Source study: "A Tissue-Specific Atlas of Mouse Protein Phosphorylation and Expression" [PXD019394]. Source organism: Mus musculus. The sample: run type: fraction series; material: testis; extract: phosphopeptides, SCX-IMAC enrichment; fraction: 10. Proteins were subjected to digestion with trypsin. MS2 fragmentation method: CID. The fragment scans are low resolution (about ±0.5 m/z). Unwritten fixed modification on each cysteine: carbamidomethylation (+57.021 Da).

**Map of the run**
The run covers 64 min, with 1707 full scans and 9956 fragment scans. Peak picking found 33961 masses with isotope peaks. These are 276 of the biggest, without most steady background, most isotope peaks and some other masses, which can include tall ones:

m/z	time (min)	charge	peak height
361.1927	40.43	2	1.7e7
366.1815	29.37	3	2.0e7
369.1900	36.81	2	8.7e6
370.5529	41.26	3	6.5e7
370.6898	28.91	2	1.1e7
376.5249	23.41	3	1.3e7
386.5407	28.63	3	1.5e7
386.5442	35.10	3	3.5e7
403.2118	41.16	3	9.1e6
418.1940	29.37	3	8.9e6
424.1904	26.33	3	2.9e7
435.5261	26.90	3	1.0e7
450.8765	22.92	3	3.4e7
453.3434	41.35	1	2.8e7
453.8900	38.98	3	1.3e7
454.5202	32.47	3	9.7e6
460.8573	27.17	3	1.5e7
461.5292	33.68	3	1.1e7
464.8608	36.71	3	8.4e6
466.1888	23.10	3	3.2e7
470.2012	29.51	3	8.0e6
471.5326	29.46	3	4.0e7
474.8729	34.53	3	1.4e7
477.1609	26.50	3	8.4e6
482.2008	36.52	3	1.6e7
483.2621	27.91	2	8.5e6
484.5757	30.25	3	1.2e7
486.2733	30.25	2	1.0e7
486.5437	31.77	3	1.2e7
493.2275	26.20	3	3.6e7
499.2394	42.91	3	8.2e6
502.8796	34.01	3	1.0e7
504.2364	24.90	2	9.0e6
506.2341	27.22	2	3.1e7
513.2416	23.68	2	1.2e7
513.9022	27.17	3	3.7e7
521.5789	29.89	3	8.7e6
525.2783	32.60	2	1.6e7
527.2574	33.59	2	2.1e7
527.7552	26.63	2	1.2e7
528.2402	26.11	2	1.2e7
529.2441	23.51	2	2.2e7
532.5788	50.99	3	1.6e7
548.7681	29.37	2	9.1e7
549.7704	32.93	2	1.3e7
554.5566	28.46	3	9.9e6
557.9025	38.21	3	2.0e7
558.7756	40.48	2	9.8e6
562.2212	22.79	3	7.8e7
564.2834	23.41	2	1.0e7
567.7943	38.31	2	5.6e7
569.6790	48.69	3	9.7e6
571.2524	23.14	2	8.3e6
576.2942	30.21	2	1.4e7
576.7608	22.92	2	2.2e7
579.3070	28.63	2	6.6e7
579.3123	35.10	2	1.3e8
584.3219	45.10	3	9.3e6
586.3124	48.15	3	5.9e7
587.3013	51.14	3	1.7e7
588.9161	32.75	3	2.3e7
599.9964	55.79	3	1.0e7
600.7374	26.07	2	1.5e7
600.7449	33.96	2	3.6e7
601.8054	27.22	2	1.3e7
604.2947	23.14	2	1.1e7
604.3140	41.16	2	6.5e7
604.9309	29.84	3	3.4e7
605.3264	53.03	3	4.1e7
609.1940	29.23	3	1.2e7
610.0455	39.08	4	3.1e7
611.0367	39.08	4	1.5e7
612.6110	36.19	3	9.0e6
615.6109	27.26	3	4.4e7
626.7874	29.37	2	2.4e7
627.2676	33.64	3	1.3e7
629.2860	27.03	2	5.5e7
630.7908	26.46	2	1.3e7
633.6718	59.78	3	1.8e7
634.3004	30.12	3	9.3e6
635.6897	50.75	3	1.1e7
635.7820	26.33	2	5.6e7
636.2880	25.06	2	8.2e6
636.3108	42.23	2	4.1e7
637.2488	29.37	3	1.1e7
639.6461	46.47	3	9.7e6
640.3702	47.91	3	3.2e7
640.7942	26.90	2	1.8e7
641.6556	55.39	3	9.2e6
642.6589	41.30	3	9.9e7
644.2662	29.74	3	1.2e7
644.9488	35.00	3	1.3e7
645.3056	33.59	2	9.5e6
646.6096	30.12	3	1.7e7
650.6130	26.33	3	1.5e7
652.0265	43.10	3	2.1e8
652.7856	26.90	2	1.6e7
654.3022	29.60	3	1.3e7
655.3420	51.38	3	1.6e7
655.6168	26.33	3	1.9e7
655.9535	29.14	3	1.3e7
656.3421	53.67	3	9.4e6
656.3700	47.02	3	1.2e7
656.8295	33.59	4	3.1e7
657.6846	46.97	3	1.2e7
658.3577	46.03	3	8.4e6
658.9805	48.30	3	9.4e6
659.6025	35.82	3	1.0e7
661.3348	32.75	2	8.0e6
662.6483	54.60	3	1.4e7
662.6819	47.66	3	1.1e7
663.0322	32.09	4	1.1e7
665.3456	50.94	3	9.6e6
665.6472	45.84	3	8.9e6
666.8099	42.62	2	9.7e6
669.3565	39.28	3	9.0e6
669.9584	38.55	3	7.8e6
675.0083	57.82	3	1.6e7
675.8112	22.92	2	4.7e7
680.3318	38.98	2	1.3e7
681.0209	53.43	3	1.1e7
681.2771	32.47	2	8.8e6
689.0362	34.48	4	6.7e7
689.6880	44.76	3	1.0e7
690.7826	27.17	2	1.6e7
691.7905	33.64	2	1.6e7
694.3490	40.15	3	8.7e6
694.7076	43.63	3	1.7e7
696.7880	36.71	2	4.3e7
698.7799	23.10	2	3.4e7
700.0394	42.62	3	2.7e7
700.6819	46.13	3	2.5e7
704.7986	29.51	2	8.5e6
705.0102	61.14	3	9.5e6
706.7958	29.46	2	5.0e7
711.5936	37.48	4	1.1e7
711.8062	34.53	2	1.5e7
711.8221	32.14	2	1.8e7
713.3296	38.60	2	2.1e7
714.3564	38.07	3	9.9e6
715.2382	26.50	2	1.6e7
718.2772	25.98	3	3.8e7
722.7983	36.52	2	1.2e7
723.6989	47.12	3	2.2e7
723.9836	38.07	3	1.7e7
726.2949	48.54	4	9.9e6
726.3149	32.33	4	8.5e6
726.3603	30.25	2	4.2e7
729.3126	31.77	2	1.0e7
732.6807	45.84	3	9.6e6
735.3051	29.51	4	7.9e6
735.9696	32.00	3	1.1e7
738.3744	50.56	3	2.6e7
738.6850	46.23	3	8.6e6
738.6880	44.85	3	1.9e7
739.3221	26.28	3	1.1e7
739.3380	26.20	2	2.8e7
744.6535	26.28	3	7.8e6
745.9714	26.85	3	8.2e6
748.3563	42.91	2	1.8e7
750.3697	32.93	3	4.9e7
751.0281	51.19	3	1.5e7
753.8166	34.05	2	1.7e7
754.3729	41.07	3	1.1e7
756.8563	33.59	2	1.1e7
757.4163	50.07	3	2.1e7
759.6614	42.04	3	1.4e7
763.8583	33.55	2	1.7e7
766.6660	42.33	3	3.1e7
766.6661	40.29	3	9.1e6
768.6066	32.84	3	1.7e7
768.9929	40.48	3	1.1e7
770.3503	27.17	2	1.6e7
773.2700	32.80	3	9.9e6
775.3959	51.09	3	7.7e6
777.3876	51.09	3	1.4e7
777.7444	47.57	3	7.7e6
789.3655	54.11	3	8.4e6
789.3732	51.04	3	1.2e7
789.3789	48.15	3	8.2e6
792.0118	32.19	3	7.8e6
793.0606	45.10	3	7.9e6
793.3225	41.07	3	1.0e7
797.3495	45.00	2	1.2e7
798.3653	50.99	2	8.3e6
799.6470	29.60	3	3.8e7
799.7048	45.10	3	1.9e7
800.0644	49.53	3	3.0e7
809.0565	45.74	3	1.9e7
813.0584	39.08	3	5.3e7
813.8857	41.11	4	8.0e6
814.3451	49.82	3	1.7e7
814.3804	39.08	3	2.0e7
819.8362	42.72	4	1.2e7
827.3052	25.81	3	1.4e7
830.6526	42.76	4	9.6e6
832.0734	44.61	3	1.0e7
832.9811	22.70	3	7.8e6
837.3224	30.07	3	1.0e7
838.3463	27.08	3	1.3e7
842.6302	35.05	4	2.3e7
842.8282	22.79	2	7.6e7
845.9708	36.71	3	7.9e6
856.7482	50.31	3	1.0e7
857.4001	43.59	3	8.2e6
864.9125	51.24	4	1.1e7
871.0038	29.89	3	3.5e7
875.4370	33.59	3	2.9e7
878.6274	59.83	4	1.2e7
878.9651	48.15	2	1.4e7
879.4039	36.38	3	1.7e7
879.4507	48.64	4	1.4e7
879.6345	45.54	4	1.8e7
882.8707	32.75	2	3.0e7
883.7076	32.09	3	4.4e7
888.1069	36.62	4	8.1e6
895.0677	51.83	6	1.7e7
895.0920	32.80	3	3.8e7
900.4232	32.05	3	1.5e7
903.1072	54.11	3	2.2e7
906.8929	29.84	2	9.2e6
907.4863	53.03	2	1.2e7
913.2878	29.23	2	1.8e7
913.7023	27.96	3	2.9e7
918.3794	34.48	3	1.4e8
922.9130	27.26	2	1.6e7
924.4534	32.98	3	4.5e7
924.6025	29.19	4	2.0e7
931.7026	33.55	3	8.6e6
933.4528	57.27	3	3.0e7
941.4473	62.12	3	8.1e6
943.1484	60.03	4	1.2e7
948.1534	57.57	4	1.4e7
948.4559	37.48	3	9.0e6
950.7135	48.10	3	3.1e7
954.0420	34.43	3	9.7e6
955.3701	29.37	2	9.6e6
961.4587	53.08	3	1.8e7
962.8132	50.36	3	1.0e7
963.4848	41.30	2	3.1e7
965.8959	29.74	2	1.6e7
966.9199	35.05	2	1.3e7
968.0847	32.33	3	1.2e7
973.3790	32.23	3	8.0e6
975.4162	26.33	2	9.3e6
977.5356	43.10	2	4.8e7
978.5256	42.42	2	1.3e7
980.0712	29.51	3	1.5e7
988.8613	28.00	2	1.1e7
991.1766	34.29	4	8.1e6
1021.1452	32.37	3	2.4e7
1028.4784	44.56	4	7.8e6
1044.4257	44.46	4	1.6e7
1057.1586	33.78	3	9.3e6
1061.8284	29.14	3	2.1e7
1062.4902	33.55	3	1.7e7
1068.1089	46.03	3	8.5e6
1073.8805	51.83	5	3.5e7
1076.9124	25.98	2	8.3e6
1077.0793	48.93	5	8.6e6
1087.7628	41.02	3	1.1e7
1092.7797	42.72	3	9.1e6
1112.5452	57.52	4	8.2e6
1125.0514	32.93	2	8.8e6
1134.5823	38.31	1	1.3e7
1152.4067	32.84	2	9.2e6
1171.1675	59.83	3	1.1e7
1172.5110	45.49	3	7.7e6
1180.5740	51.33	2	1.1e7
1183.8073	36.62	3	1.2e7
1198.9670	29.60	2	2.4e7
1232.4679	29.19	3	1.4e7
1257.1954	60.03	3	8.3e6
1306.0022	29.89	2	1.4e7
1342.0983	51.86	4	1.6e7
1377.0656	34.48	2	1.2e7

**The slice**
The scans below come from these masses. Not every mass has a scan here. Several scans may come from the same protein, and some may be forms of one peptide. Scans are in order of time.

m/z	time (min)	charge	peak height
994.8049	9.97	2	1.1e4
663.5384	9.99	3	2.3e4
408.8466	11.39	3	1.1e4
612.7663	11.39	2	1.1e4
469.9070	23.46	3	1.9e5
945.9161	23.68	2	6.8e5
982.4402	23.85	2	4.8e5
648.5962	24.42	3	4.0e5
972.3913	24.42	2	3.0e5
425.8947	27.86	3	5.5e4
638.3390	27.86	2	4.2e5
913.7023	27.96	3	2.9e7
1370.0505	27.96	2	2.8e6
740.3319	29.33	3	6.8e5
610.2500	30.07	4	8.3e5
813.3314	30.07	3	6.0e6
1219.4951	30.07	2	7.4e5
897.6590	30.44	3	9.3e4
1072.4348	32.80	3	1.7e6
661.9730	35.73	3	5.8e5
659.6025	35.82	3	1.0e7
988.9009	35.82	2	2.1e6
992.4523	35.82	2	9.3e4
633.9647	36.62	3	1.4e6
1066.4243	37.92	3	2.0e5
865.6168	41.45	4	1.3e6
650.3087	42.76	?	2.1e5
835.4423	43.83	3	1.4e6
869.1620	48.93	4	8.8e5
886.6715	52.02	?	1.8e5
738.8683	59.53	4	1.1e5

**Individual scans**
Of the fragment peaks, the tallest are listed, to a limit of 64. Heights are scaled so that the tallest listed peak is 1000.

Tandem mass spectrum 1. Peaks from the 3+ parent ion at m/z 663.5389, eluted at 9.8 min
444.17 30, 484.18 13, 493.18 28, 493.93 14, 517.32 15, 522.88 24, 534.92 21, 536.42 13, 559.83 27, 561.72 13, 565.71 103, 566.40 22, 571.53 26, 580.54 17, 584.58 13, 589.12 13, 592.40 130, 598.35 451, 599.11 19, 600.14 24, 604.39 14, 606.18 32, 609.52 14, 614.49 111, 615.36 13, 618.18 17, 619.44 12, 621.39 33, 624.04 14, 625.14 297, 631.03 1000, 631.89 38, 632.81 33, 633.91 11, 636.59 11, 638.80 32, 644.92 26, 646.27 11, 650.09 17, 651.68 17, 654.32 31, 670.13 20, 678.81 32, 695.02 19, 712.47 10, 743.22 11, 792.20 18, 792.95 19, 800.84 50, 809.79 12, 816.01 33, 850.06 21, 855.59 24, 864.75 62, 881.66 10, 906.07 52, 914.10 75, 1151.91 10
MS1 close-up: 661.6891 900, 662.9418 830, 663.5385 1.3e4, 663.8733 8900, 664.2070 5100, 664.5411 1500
Suggested sequence: KCDHES(ph)S(ph)PGT(ph)DEDKSG
P(correct): 0.90
Annotation: 493.18: y9++, 914.10: b14++, 444.17: y9-H3PO4++, 621.39: b10-H3PO4++, 678.81: b11-H3PO4++, 800.84: b13-H3PO4++, 864.75: b14-H3PO4++, 631.03: precursor-H3PO4+++

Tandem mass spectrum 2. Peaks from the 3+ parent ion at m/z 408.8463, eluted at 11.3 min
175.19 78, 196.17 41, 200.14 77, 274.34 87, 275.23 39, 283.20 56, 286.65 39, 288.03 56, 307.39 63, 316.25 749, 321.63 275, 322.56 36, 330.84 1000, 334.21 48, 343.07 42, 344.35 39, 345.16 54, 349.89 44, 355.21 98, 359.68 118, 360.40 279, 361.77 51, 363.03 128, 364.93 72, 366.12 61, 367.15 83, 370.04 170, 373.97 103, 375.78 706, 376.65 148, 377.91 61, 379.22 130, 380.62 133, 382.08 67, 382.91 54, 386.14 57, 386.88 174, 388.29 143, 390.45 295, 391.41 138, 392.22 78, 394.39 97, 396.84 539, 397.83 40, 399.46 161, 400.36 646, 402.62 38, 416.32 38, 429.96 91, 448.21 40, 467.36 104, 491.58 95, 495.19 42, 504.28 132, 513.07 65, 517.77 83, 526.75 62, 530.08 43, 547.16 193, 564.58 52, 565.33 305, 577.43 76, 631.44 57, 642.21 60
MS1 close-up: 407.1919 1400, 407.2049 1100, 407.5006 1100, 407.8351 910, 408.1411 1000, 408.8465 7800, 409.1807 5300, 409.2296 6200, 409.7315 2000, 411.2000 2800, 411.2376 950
Suggested sequence: AKS(ph)PTPDGSER
P(correct): 0.95
Runners-up: AKSPT(ph)PDGSER 0.05
Positional isomers that this scan does not fully resolve.
Annotation (top candidate): 175.19: y1, 448.21: y4, 330.84: y6++, 429.96: y8++, 200.14: b2, 367.15: b3, 565.33: b5, 467.36: b5-H3PO4

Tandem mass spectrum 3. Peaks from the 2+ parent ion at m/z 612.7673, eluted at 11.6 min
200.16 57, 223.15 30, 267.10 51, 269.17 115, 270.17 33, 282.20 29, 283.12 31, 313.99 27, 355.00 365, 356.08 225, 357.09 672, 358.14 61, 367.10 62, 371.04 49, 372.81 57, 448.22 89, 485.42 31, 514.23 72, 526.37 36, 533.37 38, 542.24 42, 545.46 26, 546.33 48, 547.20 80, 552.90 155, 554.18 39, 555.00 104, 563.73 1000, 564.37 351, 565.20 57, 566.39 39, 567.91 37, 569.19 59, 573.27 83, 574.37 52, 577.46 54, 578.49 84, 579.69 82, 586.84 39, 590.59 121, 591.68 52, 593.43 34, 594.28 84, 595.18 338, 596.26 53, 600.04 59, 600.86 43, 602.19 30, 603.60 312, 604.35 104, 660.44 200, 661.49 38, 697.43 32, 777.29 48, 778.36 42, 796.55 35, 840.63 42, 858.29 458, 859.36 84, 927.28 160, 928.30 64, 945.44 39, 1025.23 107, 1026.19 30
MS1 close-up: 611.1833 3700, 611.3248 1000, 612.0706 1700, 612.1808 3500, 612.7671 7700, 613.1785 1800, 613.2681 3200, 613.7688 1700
Same neutral mass as scan 2, at another charge and at about the same time. The peaks in common include that scan's b2, b3 and y4.
Suggested sequence: AKS(ph)PTPDGSER
P(correct): 0.99
Annotation: 448.22: y4, 660.44: y6, 858.29: y8, 1025.23: y9, 200.16: b2, 367.10: b3, 777.29: b7, 927.28: y9-H3PO4, 269.17: b3-H3PO4, 547.20: b5-H2O, 563.73: precursor-H3PO4++, 603.60: precursor-H2O++, 661.49: y6 13C, 859.36: y8 13C, 928.30: y9-H3PO4 13C, 1026.19: y9 13C

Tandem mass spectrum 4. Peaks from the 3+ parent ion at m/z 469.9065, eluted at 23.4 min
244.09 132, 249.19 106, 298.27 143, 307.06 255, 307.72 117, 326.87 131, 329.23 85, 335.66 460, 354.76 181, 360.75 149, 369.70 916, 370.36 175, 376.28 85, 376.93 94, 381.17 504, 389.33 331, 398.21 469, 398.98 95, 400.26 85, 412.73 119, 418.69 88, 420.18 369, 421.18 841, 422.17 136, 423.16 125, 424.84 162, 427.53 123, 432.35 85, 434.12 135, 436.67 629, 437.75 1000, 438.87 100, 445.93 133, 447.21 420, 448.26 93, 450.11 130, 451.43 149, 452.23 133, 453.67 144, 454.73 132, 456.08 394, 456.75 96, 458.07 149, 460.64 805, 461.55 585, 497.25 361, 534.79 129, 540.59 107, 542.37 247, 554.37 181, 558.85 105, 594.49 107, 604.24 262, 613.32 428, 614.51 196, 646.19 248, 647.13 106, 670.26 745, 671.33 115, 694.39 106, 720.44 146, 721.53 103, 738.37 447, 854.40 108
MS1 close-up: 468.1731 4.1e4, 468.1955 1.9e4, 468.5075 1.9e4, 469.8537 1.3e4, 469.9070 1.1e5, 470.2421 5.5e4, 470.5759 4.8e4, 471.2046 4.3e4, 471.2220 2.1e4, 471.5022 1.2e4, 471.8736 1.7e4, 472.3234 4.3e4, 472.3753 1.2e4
Suggested sequence: unassigned

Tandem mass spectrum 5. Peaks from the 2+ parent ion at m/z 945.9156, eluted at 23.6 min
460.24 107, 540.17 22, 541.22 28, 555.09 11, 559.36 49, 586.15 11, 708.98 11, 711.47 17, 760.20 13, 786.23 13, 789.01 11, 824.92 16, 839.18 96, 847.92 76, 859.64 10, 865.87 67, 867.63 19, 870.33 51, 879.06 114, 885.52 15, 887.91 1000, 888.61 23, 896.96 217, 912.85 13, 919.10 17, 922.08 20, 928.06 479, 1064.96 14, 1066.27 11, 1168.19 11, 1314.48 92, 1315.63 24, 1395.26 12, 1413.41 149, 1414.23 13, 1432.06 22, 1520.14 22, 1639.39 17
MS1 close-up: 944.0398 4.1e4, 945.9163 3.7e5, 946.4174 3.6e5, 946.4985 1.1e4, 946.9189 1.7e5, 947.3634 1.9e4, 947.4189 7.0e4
Suggested sequence: ENKS(ph)NATT(ph)PTKVPESK
P(correct): 0.75
Runners-up: ENKSNAT(ph)T(ph)PTKVPESK 0.05
Positional isomers that this scan does not fully resolve.
Annotation (top candidate): 460.24: y4, 559.36: y5, 541.22: y5-H2O, 1314.48: b11-H2O, 1413.41: b12-H2O, 896.96: precursor-H3PO4++, 1414.23: b12-H2O 13C

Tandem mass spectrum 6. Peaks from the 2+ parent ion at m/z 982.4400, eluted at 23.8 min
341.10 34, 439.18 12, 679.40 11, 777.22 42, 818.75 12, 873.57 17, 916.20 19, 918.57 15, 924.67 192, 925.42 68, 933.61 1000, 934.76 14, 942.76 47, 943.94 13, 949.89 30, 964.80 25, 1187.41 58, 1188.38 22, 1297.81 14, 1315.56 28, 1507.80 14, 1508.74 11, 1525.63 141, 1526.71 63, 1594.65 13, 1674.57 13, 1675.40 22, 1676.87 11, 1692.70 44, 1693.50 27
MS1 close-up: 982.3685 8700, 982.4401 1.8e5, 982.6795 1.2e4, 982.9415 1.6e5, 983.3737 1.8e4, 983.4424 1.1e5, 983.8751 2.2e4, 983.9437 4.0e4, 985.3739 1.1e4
Suggested sequence: RDS(ph)PLQGGGQQNSQAGQR
P(correct): 0.60
Annotation: 1315.56: y13, 1525.63: y15, 1692.70: y16, 777.22: b6, 1594.65: y16-H3PO4, 341.10: b3-H3PO4, 679.40: b6-H3PO4, 933.61: precursor-H3PO4++, 1526.71: y15 13C, 1693.50: y16 13C

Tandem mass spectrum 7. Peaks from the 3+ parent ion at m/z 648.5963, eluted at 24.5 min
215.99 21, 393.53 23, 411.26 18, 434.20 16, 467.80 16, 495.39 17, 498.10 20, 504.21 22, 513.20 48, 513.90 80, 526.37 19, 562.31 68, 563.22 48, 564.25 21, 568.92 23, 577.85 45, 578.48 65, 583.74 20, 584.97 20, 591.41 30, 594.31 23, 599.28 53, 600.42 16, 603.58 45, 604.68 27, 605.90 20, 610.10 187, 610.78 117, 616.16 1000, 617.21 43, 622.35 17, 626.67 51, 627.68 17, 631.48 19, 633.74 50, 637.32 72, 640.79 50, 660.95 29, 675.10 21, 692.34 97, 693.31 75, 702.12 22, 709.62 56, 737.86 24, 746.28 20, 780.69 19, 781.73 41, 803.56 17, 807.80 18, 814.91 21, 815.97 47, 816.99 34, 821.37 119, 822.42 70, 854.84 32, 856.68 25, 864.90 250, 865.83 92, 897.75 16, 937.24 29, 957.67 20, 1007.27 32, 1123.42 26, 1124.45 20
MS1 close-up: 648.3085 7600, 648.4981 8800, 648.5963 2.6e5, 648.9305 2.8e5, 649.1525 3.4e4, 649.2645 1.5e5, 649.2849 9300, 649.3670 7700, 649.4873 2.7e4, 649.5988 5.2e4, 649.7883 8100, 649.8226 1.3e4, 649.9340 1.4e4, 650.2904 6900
Suggested sequence: SKPAAADS(ph)EGEEEEDTAK
P(correct): 0.99
Annotation: 692.34: y6, 821.37: y7, 504.21: y9++, 568.92: y10++, 864.90: y16++, 937.24: b9, 1123.42: b11, 562.31: b11++, 660.95: y12-H3PO4++, 815.97: y16-H3PO4++, 513.20: b11-H3PO4++, 577.85: b12-H3PO4++, 814.91: b16-H3PO4++, 616.16: precursor-H3PO4+++, 822.42: y7 13C, 1124.45: b11 13C

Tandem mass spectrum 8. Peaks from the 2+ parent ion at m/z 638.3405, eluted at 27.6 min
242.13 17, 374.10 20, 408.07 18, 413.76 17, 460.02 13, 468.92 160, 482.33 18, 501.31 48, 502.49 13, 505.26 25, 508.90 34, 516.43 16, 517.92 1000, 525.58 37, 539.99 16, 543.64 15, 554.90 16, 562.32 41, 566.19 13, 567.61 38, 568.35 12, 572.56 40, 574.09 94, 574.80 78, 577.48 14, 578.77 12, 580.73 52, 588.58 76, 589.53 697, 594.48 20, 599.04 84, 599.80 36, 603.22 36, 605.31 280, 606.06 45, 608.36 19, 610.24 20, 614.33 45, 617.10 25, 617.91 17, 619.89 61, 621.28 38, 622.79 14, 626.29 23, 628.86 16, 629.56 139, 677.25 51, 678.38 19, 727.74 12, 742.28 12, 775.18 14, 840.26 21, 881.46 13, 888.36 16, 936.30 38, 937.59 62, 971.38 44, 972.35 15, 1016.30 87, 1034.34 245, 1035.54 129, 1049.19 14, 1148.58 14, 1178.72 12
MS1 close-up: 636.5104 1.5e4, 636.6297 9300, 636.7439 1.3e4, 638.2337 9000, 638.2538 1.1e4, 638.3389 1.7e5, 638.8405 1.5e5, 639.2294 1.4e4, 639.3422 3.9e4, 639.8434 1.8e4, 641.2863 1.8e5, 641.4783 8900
Suggested sequence: KLPPTAS(ph)PVSAK
P(correct): 0.85
Runners-up: KLPPT(ph)ASPVSAK 0.10
Positional isomers that this scan does not fully resolve.
Annotation (top candidate): 501.31: y5, 840.26: y8, 937.59: y9, 1034.34: y10, 517.92: y10++, 574.09: y11++, 971.38: b9, 742.28: y8-H3PO4, 936.30: y10-H3PO4, 1016.30: y10-H2O, 468.92: y10-H3PO4++, 677.25: b7-H3PO4, 589.53: precursor-H3PO4++, 629.56: precursor-H2O++, 502.49: y5 13C, 678.38: b7-H3PO4 13C, 972.35: b9 13C, 1035.54: y10 13C

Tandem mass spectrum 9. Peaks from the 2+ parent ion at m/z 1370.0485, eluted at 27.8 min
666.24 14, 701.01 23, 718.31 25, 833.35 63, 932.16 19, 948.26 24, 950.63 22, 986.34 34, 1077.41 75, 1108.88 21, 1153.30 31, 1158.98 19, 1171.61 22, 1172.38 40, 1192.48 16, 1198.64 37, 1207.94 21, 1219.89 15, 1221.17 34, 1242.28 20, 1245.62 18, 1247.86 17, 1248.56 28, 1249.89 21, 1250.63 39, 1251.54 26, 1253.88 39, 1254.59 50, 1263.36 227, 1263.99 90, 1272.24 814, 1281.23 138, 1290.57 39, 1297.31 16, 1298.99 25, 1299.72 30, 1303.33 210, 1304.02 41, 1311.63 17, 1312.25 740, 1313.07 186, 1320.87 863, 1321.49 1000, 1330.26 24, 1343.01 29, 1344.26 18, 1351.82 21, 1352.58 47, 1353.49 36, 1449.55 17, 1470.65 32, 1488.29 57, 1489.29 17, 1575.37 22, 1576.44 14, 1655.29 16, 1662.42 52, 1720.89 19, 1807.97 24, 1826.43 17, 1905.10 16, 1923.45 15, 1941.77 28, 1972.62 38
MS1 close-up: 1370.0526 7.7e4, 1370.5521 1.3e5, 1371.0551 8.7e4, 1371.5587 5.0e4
Suggested sequence: NLAKPGVTS(ph)TSDS(ph)EDEDDQEGEKK
P(correct): 0.35
Runners-up: NLAKPGVTSTS(ph)DS(ph)EDEDDQEGEKK 0.25; NLAKPGVTST(ph)SDS(ph)EDEDDQEGEKK 0.15; NLAKPGVT(ph)STSDS(ph)EDEDDQEGEKK 0.15
Positional isomers that this scan does not fully resolve.
Annotation (top candidate): 718.31: y6, 833.35: y7, 1077.41: y9, 1192.48: y10, 1221.17: y21++, 1251.54: b12, 1303.33: y11-H2O, 1263.99: y23-H3PO4++, 1304.02: y23-H2O++, 1449.55: b14-H3PO4, 1320.87: precursor-H3PO4++

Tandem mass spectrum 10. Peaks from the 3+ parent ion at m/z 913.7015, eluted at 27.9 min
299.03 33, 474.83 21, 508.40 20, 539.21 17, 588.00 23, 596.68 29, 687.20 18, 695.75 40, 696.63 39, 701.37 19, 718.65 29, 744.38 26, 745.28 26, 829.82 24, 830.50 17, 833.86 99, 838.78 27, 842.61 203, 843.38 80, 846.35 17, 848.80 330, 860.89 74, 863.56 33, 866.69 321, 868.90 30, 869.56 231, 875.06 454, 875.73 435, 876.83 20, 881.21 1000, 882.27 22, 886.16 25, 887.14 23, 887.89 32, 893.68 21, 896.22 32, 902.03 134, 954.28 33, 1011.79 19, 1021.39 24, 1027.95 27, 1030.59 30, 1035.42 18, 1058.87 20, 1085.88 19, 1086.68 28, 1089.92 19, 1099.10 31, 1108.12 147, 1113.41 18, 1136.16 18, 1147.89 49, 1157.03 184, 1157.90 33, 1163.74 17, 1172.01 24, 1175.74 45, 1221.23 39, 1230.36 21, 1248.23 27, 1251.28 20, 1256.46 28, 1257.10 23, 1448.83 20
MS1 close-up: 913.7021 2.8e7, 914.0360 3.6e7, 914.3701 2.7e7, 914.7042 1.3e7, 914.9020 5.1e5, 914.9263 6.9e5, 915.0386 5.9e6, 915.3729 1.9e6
Suggested sequence: NLAKPGVTSTS(ph)DS(ph)EDEDDQEGEKK
P(correct): 0.40
Runners-up: NLAKPGVTST(ph)SDS(ph)EDEDDQEGEKK 0.20; NLAKPGVTS(ph)TSDS(ph)EDEDDQEGEKK 0.20; NLAKPGVT(ph)STSDS(ph)EDEDDQEGEKK 0.10
Positional isomers that this scan does not fully resolve.
Annotation (top candidate): 474.83: y8++, 1030.59: y17++, 1157.03: y20++, 1221.23: y21++, 1256.46: y22++, 875.73: y23+++, 299.03: b3, 695.75: y12-H3PO4++, 1021.39: y17-H2O++, 1108.12: y20-H3PO4++, 1172.01: y21-H3PO4++, 1248.23: b23-H3PO4++, 881.21: precursor-H3PO4+++

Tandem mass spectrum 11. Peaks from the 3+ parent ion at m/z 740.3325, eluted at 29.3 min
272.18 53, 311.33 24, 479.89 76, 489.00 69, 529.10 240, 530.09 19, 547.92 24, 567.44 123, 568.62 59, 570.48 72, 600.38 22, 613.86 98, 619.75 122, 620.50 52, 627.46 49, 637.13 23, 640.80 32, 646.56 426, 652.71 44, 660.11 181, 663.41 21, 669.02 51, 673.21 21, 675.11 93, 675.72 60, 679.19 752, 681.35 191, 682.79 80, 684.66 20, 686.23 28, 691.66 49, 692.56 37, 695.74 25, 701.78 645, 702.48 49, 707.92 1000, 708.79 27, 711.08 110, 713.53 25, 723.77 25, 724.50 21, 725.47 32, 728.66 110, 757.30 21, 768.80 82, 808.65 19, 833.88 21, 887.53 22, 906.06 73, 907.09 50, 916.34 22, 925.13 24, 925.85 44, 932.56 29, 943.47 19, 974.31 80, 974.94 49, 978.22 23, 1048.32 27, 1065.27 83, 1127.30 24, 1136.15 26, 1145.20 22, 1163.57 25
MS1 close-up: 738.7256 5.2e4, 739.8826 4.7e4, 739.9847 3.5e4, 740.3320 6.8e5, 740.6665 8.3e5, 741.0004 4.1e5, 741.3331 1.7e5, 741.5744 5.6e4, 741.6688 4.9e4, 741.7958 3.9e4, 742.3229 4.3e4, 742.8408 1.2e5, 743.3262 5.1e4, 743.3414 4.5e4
Suggested sequence: S(ph)PGSPHNPKT(ph)PPKS(ph)PVVPR
P(correct): 0.70
Runners-up: SPGS(ph)PHNPKT(ph)PPKS(ph)PVVPR 0.15; S(ph)PGS(ph)PHNPKTPPKS(ph)PVVPR 0.10
Positional isomers that this scan does not fully resolve.
Annotation (top candidate): 272.18: y2, 567.44: y5, 529.10: y9++, 906.06: y15++, 757.30: b7, 1163.57: b10, 679.19: b12++, 479.89: y9-H3PO4++, 570.48: y10-H3PO4++, 646.56: y17-H2O+++, 1065.27: b10-H3PO4, 619.75: y10++ or y17-H3PO4+++, 707.92: precursor-H3PO4+++, 568.62: y5 13C

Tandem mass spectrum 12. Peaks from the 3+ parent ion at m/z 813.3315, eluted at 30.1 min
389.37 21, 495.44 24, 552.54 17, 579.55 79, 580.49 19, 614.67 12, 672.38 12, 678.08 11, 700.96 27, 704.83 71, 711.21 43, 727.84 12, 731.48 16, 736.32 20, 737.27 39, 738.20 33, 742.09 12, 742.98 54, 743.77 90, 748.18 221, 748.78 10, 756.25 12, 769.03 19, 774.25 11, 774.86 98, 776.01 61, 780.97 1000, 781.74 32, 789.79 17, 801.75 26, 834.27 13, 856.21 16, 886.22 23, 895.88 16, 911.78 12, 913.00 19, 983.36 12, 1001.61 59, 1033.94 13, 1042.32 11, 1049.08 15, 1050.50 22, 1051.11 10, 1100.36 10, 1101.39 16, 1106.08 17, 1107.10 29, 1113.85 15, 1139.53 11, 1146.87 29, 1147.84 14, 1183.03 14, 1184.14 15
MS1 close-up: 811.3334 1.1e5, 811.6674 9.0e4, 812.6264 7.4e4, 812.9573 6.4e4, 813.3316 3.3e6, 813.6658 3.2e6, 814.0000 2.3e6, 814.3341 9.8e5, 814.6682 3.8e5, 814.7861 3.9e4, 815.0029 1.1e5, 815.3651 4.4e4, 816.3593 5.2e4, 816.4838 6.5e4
Suggested sequence: IPEPDS(ph)DEHT(ph)PAEDEVKNQK
P(correct): 0.99
Annotation: 389.37: y3, 495.44: y8++, 579.55: y10++, 743.77: y18+++, 736.32: b7-H3PO4, 780.97: precursor-H3PO4+++

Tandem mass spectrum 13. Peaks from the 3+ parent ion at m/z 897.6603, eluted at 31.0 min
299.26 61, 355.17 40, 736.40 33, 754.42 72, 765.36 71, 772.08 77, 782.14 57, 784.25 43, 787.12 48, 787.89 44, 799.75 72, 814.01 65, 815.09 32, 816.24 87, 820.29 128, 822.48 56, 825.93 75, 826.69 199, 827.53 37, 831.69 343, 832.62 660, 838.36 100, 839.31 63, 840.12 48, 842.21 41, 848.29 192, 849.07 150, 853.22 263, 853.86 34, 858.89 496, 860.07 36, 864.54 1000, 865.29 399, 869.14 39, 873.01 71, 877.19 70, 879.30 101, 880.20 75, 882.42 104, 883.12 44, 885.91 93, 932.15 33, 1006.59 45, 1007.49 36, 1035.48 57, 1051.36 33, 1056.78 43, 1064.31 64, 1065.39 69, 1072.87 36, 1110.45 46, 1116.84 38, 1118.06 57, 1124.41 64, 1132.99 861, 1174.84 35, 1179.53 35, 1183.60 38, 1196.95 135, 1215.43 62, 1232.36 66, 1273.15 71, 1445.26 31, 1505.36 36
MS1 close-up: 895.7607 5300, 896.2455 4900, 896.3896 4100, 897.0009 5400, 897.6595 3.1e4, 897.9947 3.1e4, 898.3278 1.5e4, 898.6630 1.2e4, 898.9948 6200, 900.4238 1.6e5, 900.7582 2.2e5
Suggested sequence: NLAKPGVTS(ph)TS(ph)DS(ph)EDEDDQEGEK
P(correct): 0.20
Runners-up: NLAKPGVT(ph)S(ph)TSDS(ph)EDEDDQEGEK 0.15; NLAKPGVT(ph)STS(ph)DS(ph)EDEDDQEGEK 0.10; NLAKPGVT(ph)S(ph)TS(ph)DSEDEDDQEGEK 0.10
Positional isomers that this scan does not fully resolve.
Annotation (top candidate): 820.29: y7, 1064.31: y9, 1132.99: y19++, 1196.95: y20++, 1232.36: y21++, 299.26: b3, 1051.36: b18++, 1273.15: b22++, 1035.48: y18-H3PO4++, 1183.60: y21-H3PO4++, 765.36: b14-H3PO4++, 864.54: precursor-H3PO4+++

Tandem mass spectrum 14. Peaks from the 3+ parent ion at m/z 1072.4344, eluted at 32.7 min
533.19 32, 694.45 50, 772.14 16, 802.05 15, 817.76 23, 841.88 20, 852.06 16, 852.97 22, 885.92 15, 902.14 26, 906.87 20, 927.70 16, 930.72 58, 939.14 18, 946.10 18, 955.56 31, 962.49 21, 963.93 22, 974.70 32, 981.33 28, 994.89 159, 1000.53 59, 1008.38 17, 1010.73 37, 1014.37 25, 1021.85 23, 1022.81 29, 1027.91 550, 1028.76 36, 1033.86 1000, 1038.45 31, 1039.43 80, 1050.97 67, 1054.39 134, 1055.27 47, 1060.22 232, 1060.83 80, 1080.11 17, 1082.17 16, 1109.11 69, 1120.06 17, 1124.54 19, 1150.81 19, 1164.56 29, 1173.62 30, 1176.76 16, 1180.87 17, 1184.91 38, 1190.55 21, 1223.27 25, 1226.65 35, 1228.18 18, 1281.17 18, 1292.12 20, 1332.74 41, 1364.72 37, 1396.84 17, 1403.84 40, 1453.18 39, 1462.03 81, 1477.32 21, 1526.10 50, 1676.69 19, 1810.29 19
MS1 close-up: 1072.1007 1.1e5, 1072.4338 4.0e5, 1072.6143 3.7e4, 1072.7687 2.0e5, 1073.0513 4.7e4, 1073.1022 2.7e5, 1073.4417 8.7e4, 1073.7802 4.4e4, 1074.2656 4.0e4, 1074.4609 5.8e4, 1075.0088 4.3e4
Suggested sequence: QS(ph)NASSDVEVEEKETNVS(ph)KEDTDQEEK as its M+1 isotope
P(correct): 0.25
Runners-up: QSNAS(ph)SDVEVEEKETNVS(ph)KEDTDQEEK as its M+1 isotope 0.20; QS(ph)NASSDVEVEEKETNVSKEDT(ph)DQEEK as its M+1 isotope 0.15; QSNASS(ph)DVEVEEKETNVS(ph)KEDTDQEEK as its M+1 isotope 0.15
Positional isomers that this scan does not fully resolve.
Annotation (top candidate): 533.19: y4, 694.45: y11++, 930.72: y15++, 994.89: y16++, 1109.11: y18++, 1173.62: y19++, 1223.27: y20++, 1226.65: b11, 963.93: b17++, 1190.55: y10-H3PO4, 1010.73: y17-H3PO4++, 1060.22: y18-H3PO4++, 1164.56: y19-H2O++, 981.33: b9-NH3, 1038.45: b18-H2O++, 1184.91: b21-H3PO4++, 1462.03: b25-NH3++

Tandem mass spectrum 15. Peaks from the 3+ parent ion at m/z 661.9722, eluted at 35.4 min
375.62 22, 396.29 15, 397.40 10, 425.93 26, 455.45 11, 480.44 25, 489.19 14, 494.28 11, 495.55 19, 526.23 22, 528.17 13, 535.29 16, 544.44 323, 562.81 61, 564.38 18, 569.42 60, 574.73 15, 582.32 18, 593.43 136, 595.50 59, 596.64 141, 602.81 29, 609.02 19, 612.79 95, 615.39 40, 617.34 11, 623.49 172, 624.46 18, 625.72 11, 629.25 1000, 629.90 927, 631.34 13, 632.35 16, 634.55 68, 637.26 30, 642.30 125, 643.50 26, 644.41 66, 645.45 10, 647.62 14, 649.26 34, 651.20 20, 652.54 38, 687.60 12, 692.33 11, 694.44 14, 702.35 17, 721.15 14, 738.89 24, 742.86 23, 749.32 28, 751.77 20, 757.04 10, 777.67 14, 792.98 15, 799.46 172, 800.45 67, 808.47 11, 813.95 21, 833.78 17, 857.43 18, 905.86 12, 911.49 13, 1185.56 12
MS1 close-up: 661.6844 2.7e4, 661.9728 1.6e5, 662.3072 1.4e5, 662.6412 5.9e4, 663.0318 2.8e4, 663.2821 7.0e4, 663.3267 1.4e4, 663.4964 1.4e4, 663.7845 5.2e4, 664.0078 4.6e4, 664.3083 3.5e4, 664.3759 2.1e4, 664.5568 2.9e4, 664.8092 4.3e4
Suggested sequence: AERS(ph)RS(ph)PLQPTSEIPR
P(correct): 0.99
Annotation: 799.46: y7, 569.42: y10++, 595.50: y14+++, 593.43: b9++, 749.32: b6-H3PO4, 480.44: b8-H3PO4++, 544.44: b9-H3PO4++, 751.77: b13-H3PO4++, 629.25: precursor-H3PO4+++

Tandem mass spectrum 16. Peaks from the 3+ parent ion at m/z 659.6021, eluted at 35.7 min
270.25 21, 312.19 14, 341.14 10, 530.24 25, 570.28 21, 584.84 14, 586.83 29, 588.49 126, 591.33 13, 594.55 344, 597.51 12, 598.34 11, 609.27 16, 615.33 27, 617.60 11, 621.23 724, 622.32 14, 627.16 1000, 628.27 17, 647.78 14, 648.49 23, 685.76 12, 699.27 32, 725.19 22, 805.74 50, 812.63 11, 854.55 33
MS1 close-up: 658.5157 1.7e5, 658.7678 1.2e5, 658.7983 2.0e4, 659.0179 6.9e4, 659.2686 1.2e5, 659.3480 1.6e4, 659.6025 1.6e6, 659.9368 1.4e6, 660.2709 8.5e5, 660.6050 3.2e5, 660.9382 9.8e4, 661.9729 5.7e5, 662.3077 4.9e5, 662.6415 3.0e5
Suggested sequence: RLS(ph)NSS(ph)LCSIEEEHR
P(correct): 0.40
Runners-up: RLS(ph)NS(ph)SLCSIEEEHR 0.25; RLSNS(ph)S(ph)LCSIEEEHR 0.20; RLS(ph)NSSLCS(ph)IEEEHR 0.05
Positional isomers that this scan does not fully resolve.
Annotation (top candidate): 570.28: y4, 699.27: y5, 530.24: y8++, 586.83: y9++, 854.55: y13++, 270.25: b2, 621.23: b5-NH3 or y10-H3PO4++, 627.16: precursor-H3PO4+++

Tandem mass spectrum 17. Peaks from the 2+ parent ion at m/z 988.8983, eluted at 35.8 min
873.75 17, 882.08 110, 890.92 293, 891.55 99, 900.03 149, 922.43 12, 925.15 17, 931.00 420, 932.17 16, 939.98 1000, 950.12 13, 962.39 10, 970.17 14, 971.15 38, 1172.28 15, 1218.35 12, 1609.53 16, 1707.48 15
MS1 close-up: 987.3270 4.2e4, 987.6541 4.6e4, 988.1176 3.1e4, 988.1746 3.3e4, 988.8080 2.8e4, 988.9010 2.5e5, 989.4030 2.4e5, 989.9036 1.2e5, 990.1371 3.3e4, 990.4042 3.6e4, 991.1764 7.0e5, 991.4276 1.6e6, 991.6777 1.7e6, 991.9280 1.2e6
Suggested sequence: RLS(ph)NSSLCS(ph)IEEEHR
P(correct): 0.10
Runners-up: RLSNS(ph)SLCS(ph)IEEEHR 0.10; RLSNSS(ph)LCS(ph)IEEEHR 0.10; RLS(ph)NSS(ph)LCSIEEEHR 0.10
Positional isomers that this scan does not fully resolve.
Annotation (top candidate): 1609.53: y13-H3PO4, 939.98: precursor-H3PO4++

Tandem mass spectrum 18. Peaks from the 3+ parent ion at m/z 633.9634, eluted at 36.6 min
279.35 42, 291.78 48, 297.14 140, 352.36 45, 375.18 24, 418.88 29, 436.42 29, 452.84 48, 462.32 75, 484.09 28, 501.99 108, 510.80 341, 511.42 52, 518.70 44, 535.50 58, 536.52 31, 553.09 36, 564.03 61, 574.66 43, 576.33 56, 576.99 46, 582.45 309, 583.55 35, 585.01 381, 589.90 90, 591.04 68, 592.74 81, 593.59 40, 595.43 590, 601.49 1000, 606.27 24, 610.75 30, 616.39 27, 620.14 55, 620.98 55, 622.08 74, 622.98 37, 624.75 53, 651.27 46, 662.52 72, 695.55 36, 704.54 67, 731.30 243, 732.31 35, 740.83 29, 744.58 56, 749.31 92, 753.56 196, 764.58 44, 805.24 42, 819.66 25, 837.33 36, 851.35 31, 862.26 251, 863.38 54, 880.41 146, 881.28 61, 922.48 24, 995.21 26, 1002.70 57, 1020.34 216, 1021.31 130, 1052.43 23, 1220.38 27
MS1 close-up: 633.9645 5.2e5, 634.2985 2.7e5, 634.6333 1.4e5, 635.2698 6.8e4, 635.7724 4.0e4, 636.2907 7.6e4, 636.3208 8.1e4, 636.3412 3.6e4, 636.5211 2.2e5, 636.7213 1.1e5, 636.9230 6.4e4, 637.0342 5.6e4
Suggested sequence: RAS(ph)PGLSMPSS(ph)SPPIKK
P(correct): 0.60
Runners-up: RAS(ph)PGLSMPSSS(ph)PPIKK 0.20; RAS(ph)PGLSMPS(ph)SSPPIKK 0.15
Positional isomers that this scan does not fully resolve.
Annotation (top candidate): 582.45: y5, 1020.34: y9, 510.80: y9++, 753.56: y14++, 662.52: b6, 749.31: b7, 880.41: b8, 616.39: b11++, 922.48: y9-H3PO4, 501.99: y9-H2O++, 704.54: y14-H3PO4++, 297.14: b3-H3PO4, 731.30: b7-H2O, 862.26: b8-H2O, 484.09: b10-H3PO4++, 764.58: b15-H3PO4++, 601.49: precursor-H3PO4+++, 583.55: y5 13C, 863.38: b8-H2O 13C, 881.28: b8 13C, 1021.31: y9 13C

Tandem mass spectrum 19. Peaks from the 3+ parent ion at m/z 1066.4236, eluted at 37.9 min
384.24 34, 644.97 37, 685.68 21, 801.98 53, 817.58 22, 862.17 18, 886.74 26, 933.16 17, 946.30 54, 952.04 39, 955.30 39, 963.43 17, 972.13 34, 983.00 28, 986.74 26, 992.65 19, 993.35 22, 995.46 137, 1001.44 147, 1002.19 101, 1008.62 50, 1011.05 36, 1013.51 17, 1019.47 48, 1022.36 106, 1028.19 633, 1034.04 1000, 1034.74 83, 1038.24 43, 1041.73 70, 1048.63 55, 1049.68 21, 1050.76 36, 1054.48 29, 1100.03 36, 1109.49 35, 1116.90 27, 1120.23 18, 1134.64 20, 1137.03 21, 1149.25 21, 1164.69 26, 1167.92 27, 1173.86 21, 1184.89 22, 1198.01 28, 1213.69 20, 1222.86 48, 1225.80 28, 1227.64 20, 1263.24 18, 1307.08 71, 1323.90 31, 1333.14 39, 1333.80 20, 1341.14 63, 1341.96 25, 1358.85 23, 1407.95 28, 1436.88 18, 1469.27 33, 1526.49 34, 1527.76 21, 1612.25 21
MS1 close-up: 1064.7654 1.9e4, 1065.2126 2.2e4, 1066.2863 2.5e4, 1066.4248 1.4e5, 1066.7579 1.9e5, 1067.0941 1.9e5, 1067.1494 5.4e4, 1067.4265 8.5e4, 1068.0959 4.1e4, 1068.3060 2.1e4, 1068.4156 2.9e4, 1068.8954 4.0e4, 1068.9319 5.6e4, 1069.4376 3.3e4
Suggested sequence: (pyro)-QSNAS(ph)SDVEVEEKETNVS(ph)KEDTDQEEK
P(correct): 0.20
Runners-up: (pyro)-QSNASSDVEVEEKET(ph)NVS(ph)KEDTDQEEK 0.15; (pyro)-QSNAS(ph)S(ph)DVEVEEKETNVSKEDTDQEEK 0.15; (pyro)-QSNASS(ph)DVEVEEKETNVS(ph)KEDTDQEEK 0.10
Positional isomers that this scan does not fully resolve.
Annotation (top candidate): 993.35: y8, 801.98: y13++, 384.24: b4, 955.30: b17++, 1333.14: b23++, 817.58: y14-H3PO4++, 1358.85: y23-H3PO4++, 1034.04: precursor-H3PO4+++

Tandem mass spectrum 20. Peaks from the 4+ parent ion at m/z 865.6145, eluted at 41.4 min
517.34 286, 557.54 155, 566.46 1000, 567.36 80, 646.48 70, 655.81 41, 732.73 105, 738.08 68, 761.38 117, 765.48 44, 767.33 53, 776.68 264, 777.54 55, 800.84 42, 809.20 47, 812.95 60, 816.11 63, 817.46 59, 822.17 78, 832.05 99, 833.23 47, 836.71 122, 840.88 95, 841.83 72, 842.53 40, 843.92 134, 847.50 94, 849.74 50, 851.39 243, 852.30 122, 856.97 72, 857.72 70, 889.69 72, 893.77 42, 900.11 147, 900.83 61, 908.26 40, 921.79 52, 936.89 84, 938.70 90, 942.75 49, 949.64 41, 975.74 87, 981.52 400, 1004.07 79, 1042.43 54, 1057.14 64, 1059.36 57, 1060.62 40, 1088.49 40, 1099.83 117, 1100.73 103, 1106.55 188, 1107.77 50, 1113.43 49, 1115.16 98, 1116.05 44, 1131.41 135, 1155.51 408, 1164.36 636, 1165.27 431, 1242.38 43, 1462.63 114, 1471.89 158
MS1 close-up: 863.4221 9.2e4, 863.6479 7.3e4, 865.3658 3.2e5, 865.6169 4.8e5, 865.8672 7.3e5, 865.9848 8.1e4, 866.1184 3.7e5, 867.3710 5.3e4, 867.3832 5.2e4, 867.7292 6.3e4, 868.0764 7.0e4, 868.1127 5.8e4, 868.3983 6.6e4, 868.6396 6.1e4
Suggested sequence: ERPLGLTNGAHYS(ph)PLTS(ph)DEEPGSEDEPSSAR as its M+1 isotope
P(correct): 0.40
Runners-up: ERPLGLTN(deam)GAHYS(ph)PLTS(ph)DEEPGSEDEPSSAR 0.35; ERPLGLTNGAHYS(ph)PLT(ph)SDEEPGSEDEPSSAR as its M+1 isotope 0.15
Annotation (top candidate): 517.34: y5, 761.38: y7, 1131.41: y11, 566.46: y11++, 836.71: y15++, 767.33: b7, 843.92: b15++, 1099.83: b19++, 900.11: b24+++, 1471.89: b26++, 1113.43: y11-H2O, 1155.51: b20-H2O++, 1462.63: b26-H2O++, 776.68: b21-H3PO4+++ or b20+++, 938.70: b9 or b25+++, 1164.36: b21-H3PO4++ or b20++, 840.88: precursor-H3PO4++++

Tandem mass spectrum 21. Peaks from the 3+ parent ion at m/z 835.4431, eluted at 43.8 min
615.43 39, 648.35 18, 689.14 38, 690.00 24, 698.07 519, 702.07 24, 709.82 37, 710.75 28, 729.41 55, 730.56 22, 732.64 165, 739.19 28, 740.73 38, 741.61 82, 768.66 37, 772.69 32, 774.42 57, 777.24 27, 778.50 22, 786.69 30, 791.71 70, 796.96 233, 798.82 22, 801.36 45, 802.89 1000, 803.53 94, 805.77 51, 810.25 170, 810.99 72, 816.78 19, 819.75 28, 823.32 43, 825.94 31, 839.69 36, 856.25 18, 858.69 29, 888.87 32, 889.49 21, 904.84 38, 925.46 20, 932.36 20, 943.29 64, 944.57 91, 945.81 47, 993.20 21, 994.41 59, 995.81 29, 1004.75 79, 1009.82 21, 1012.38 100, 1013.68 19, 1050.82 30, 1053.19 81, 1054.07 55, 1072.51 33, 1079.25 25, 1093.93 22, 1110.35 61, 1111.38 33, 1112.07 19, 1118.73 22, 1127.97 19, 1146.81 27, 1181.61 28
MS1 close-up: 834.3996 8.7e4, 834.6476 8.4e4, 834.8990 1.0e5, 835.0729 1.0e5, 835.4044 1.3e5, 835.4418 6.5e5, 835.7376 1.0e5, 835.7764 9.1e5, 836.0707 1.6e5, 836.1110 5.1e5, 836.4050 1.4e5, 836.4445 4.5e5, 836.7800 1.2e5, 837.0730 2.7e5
Suggested sequence: IATISLES(ph)KSPPKTLENGGGLVGR
P(correct): 0.55
Runners-up: IATISLESKS(ph)PPKTLENGGGLVGR 0.25; IATIS(ph)LESKSPPKTLENGGGLVGR 0.10
Positional isomers that this scan does not fully resolve.
Annotation (top candidate): 615.43: y7, 729.41: y8, 1072.51: y11, 698.07: y14++, 741.61: y15++, 732.64: y15-H2O++, 944.57: y18-H2O++, 802.89: precursor-H3PO4+++, 730.56: y8 13C

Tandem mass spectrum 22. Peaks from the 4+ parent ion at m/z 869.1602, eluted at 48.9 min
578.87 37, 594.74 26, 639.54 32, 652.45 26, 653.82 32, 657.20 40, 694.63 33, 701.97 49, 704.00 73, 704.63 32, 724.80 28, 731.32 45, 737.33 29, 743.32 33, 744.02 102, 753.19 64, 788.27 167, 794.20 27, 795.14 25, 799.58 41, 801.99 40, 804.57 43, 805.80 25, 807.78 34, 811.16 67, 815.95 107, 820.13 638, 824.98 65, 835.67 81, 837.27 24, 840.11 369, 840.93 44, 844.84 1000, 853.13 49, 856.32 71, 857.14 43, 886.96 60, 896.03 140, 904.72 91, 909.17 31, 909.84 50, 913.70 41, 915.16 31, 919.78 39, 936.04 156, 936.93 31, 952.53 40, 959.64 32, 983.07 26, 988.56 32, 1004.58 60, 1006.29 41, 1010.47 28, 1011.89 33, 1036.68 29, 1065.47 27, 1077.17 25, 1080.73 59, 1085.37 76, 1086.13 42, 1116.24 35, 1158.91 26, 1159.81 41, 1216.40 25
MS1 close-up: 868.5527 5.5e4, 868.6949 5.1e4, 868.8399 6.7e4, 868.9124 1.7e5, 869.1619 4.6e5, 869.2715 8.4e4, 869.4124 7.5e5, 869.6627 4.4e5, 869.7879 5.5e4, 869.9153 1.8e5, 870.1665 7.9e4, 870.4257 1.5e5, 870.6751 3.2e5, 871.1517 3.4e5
Suggested sequence: none found

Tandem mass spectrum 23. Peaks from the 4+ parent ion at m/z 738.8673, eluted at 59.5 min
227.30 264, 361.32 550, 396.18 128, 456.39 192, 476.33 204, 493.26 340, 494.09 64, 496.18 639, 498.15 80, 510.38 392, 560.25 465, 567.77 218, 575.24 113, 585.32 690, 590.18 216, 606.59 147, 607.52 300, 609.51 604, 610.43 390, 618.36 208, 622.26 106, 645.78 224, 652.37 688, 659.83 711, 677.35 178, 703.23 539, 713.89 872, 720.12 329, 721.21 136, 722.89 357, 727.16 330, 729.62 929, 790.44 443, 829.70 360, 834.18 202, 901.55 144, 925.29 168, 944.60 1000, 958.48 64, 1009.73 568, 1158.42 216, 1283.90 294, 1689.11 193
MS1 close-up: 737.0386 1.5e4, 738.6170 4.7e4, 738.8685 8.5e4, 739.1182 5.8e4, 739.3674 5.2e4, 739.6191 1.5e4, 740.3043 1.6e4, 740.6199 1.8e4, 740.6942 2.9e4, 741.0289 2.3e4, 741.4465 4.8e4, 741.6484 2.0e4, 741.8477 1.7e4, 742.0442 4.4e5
Suggested sequence: none found

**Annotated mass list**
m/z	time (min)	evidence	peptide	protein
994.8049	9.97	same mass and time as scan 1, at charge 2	KCDHES(ph)S(ph)PGT(ph)DEDKSG	Ppig
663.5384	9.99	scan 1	KCDHES(ph)S(ph)PGT(ph)DEDKSG	Ppig
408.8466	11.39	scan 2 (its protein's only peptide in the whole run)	AKS(ph)PTPDGSER (site uncertain)	Ythdc1 (rests on one peptide)
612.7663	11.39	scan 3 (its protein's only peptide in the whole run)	AKS(ph)PTPDGSER	Ythdc1 (rests on one peptide)
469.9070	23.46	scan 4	unassigned	-
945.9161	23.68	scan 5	ENKS(ph)NATT(ph)PTKVPESK (uncertain)	Dot1l, if the peptide is right
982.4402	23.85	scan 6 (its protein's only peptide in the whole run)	RDS(ph)PLQGGGQQNSQAGQR (uncertain)	Map4k4, if the peptide is right (rests on one peptide)
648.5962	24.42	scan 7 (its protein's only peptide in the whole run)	SKPAAADS(ph)EGEEEEDTAK	a variant or close relative of Abcf1 (rests on one peptide)
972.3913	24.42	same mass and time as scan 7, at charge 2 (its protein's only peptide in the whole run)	SKPAAADS(ph)EGEEEEDTAK	a variant or close relative of Abcf1 (rests on one peptide)
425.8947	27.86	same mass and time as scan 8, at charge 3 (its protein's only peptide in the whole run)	KLPPTAS(ph)PVSAK (site uncertain)	Hdac6 (rests on one peptide)
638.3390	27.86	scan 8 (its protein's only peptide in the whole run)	KLPPTAS(ph)PVSAK (site uncertain)	Hdac6 (rests on one peptide)
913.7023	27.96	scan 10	NLAKPGVTSTS(ph)DS(ph)EDEDDQEGEKK (site uncertain)	Psip1
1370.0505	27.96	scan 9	NLAKPGVTS(ph)TSDS(ph)EDEDDQEGEKK (site uncertain)	Psip1
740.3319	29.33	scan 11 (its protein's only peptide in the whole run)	S(ph)PGSPHNPKT(ph)PPKS(ph)PVVPR (site uncertain)	Ttbk2 (rests on one peptide)
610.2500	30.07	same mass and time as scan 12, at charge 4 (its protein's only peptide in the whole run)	IPEPDS(ph)DEHT(ph)PAEDEVKNQK	Nkapl (rests on one peptide)
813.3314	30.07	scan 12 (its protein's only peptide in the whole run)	IPEPDS(ph)DEHT(ph)PAEDEVKNQK	Nkapl (rests on one peptide)
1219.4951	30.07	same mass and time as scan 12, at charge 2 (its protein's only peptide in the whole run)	IPEPDS(ph)DEHT(ph)PAEDEVKNQK	Nkapl (rests on one peptide)
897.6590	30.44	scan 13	NLAKPGVTS(ph)TS(ph)DS(ph)EDEDDQEGEK (only a guess)	Psip1, if the peptide is right
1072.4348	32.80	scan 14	QS(ph)NASSDVEVEEKETNVS(ph)KEDTDQEEK as its M+1 isotope (only a guess)	Psip1, if the peptide is right
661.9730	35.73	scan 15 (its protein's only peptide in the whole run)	AERS(ph)RS(ph)PLQPTSEIPR	Rlim (rests on one peptide)
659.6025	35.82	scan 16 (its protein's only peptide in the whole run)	RLS(ph)NSS(ph)LCSIEEEHR (site uncertain)	Ralgapa2 (rests on one peptide)
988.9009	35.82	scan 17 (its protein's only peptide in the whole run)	RLS(ph)NSSLCS(ph)IEEEHR (only a guess)	Ralgapa2, if the peptide is right (rests on one peptide)
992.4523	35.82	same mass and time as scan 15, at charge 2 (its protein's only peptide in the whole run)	AERS(ph)RS(ph)PLQPTSEIPR	Rlim (rests on one peptide)
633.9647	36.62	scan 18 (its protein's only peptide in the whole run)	RAS(ph)PGLSMPSS(ph)SPPIKK (site uncertain)	Klf3 (rests on one peptide)
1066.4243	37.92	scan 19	(pyro)-QSNAS(ph)SDVEVEEKETNVS(ph)KEDTDQEEK (only a guess)	Psip1, if the peptide is right
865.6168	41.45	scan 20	ERPLGLTNGAHYS(ph)PLTS(ph)DEEPGSEDEPSSAR as its M+1 isotope (modification uncertain)	Dot1l
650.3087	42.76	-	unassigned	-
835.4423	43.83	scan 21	IATISLES(ph)KSPPKTLENGGGLVGR (site uncertain)	Dot1l
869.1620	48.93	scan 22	unassigned	-
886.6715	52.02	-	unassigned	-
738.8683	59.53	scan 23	unassigned	-

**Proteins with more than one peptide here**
- Scans 20 and 21: 2 peptides of Histone-lysine N-methyltransferase, H3 lysine-79 specific (Dot1l, H9LAN6). These scans cover residues 1170-1200 and 1205-1228 of its 1736 residues. Scan 5 may belong here too.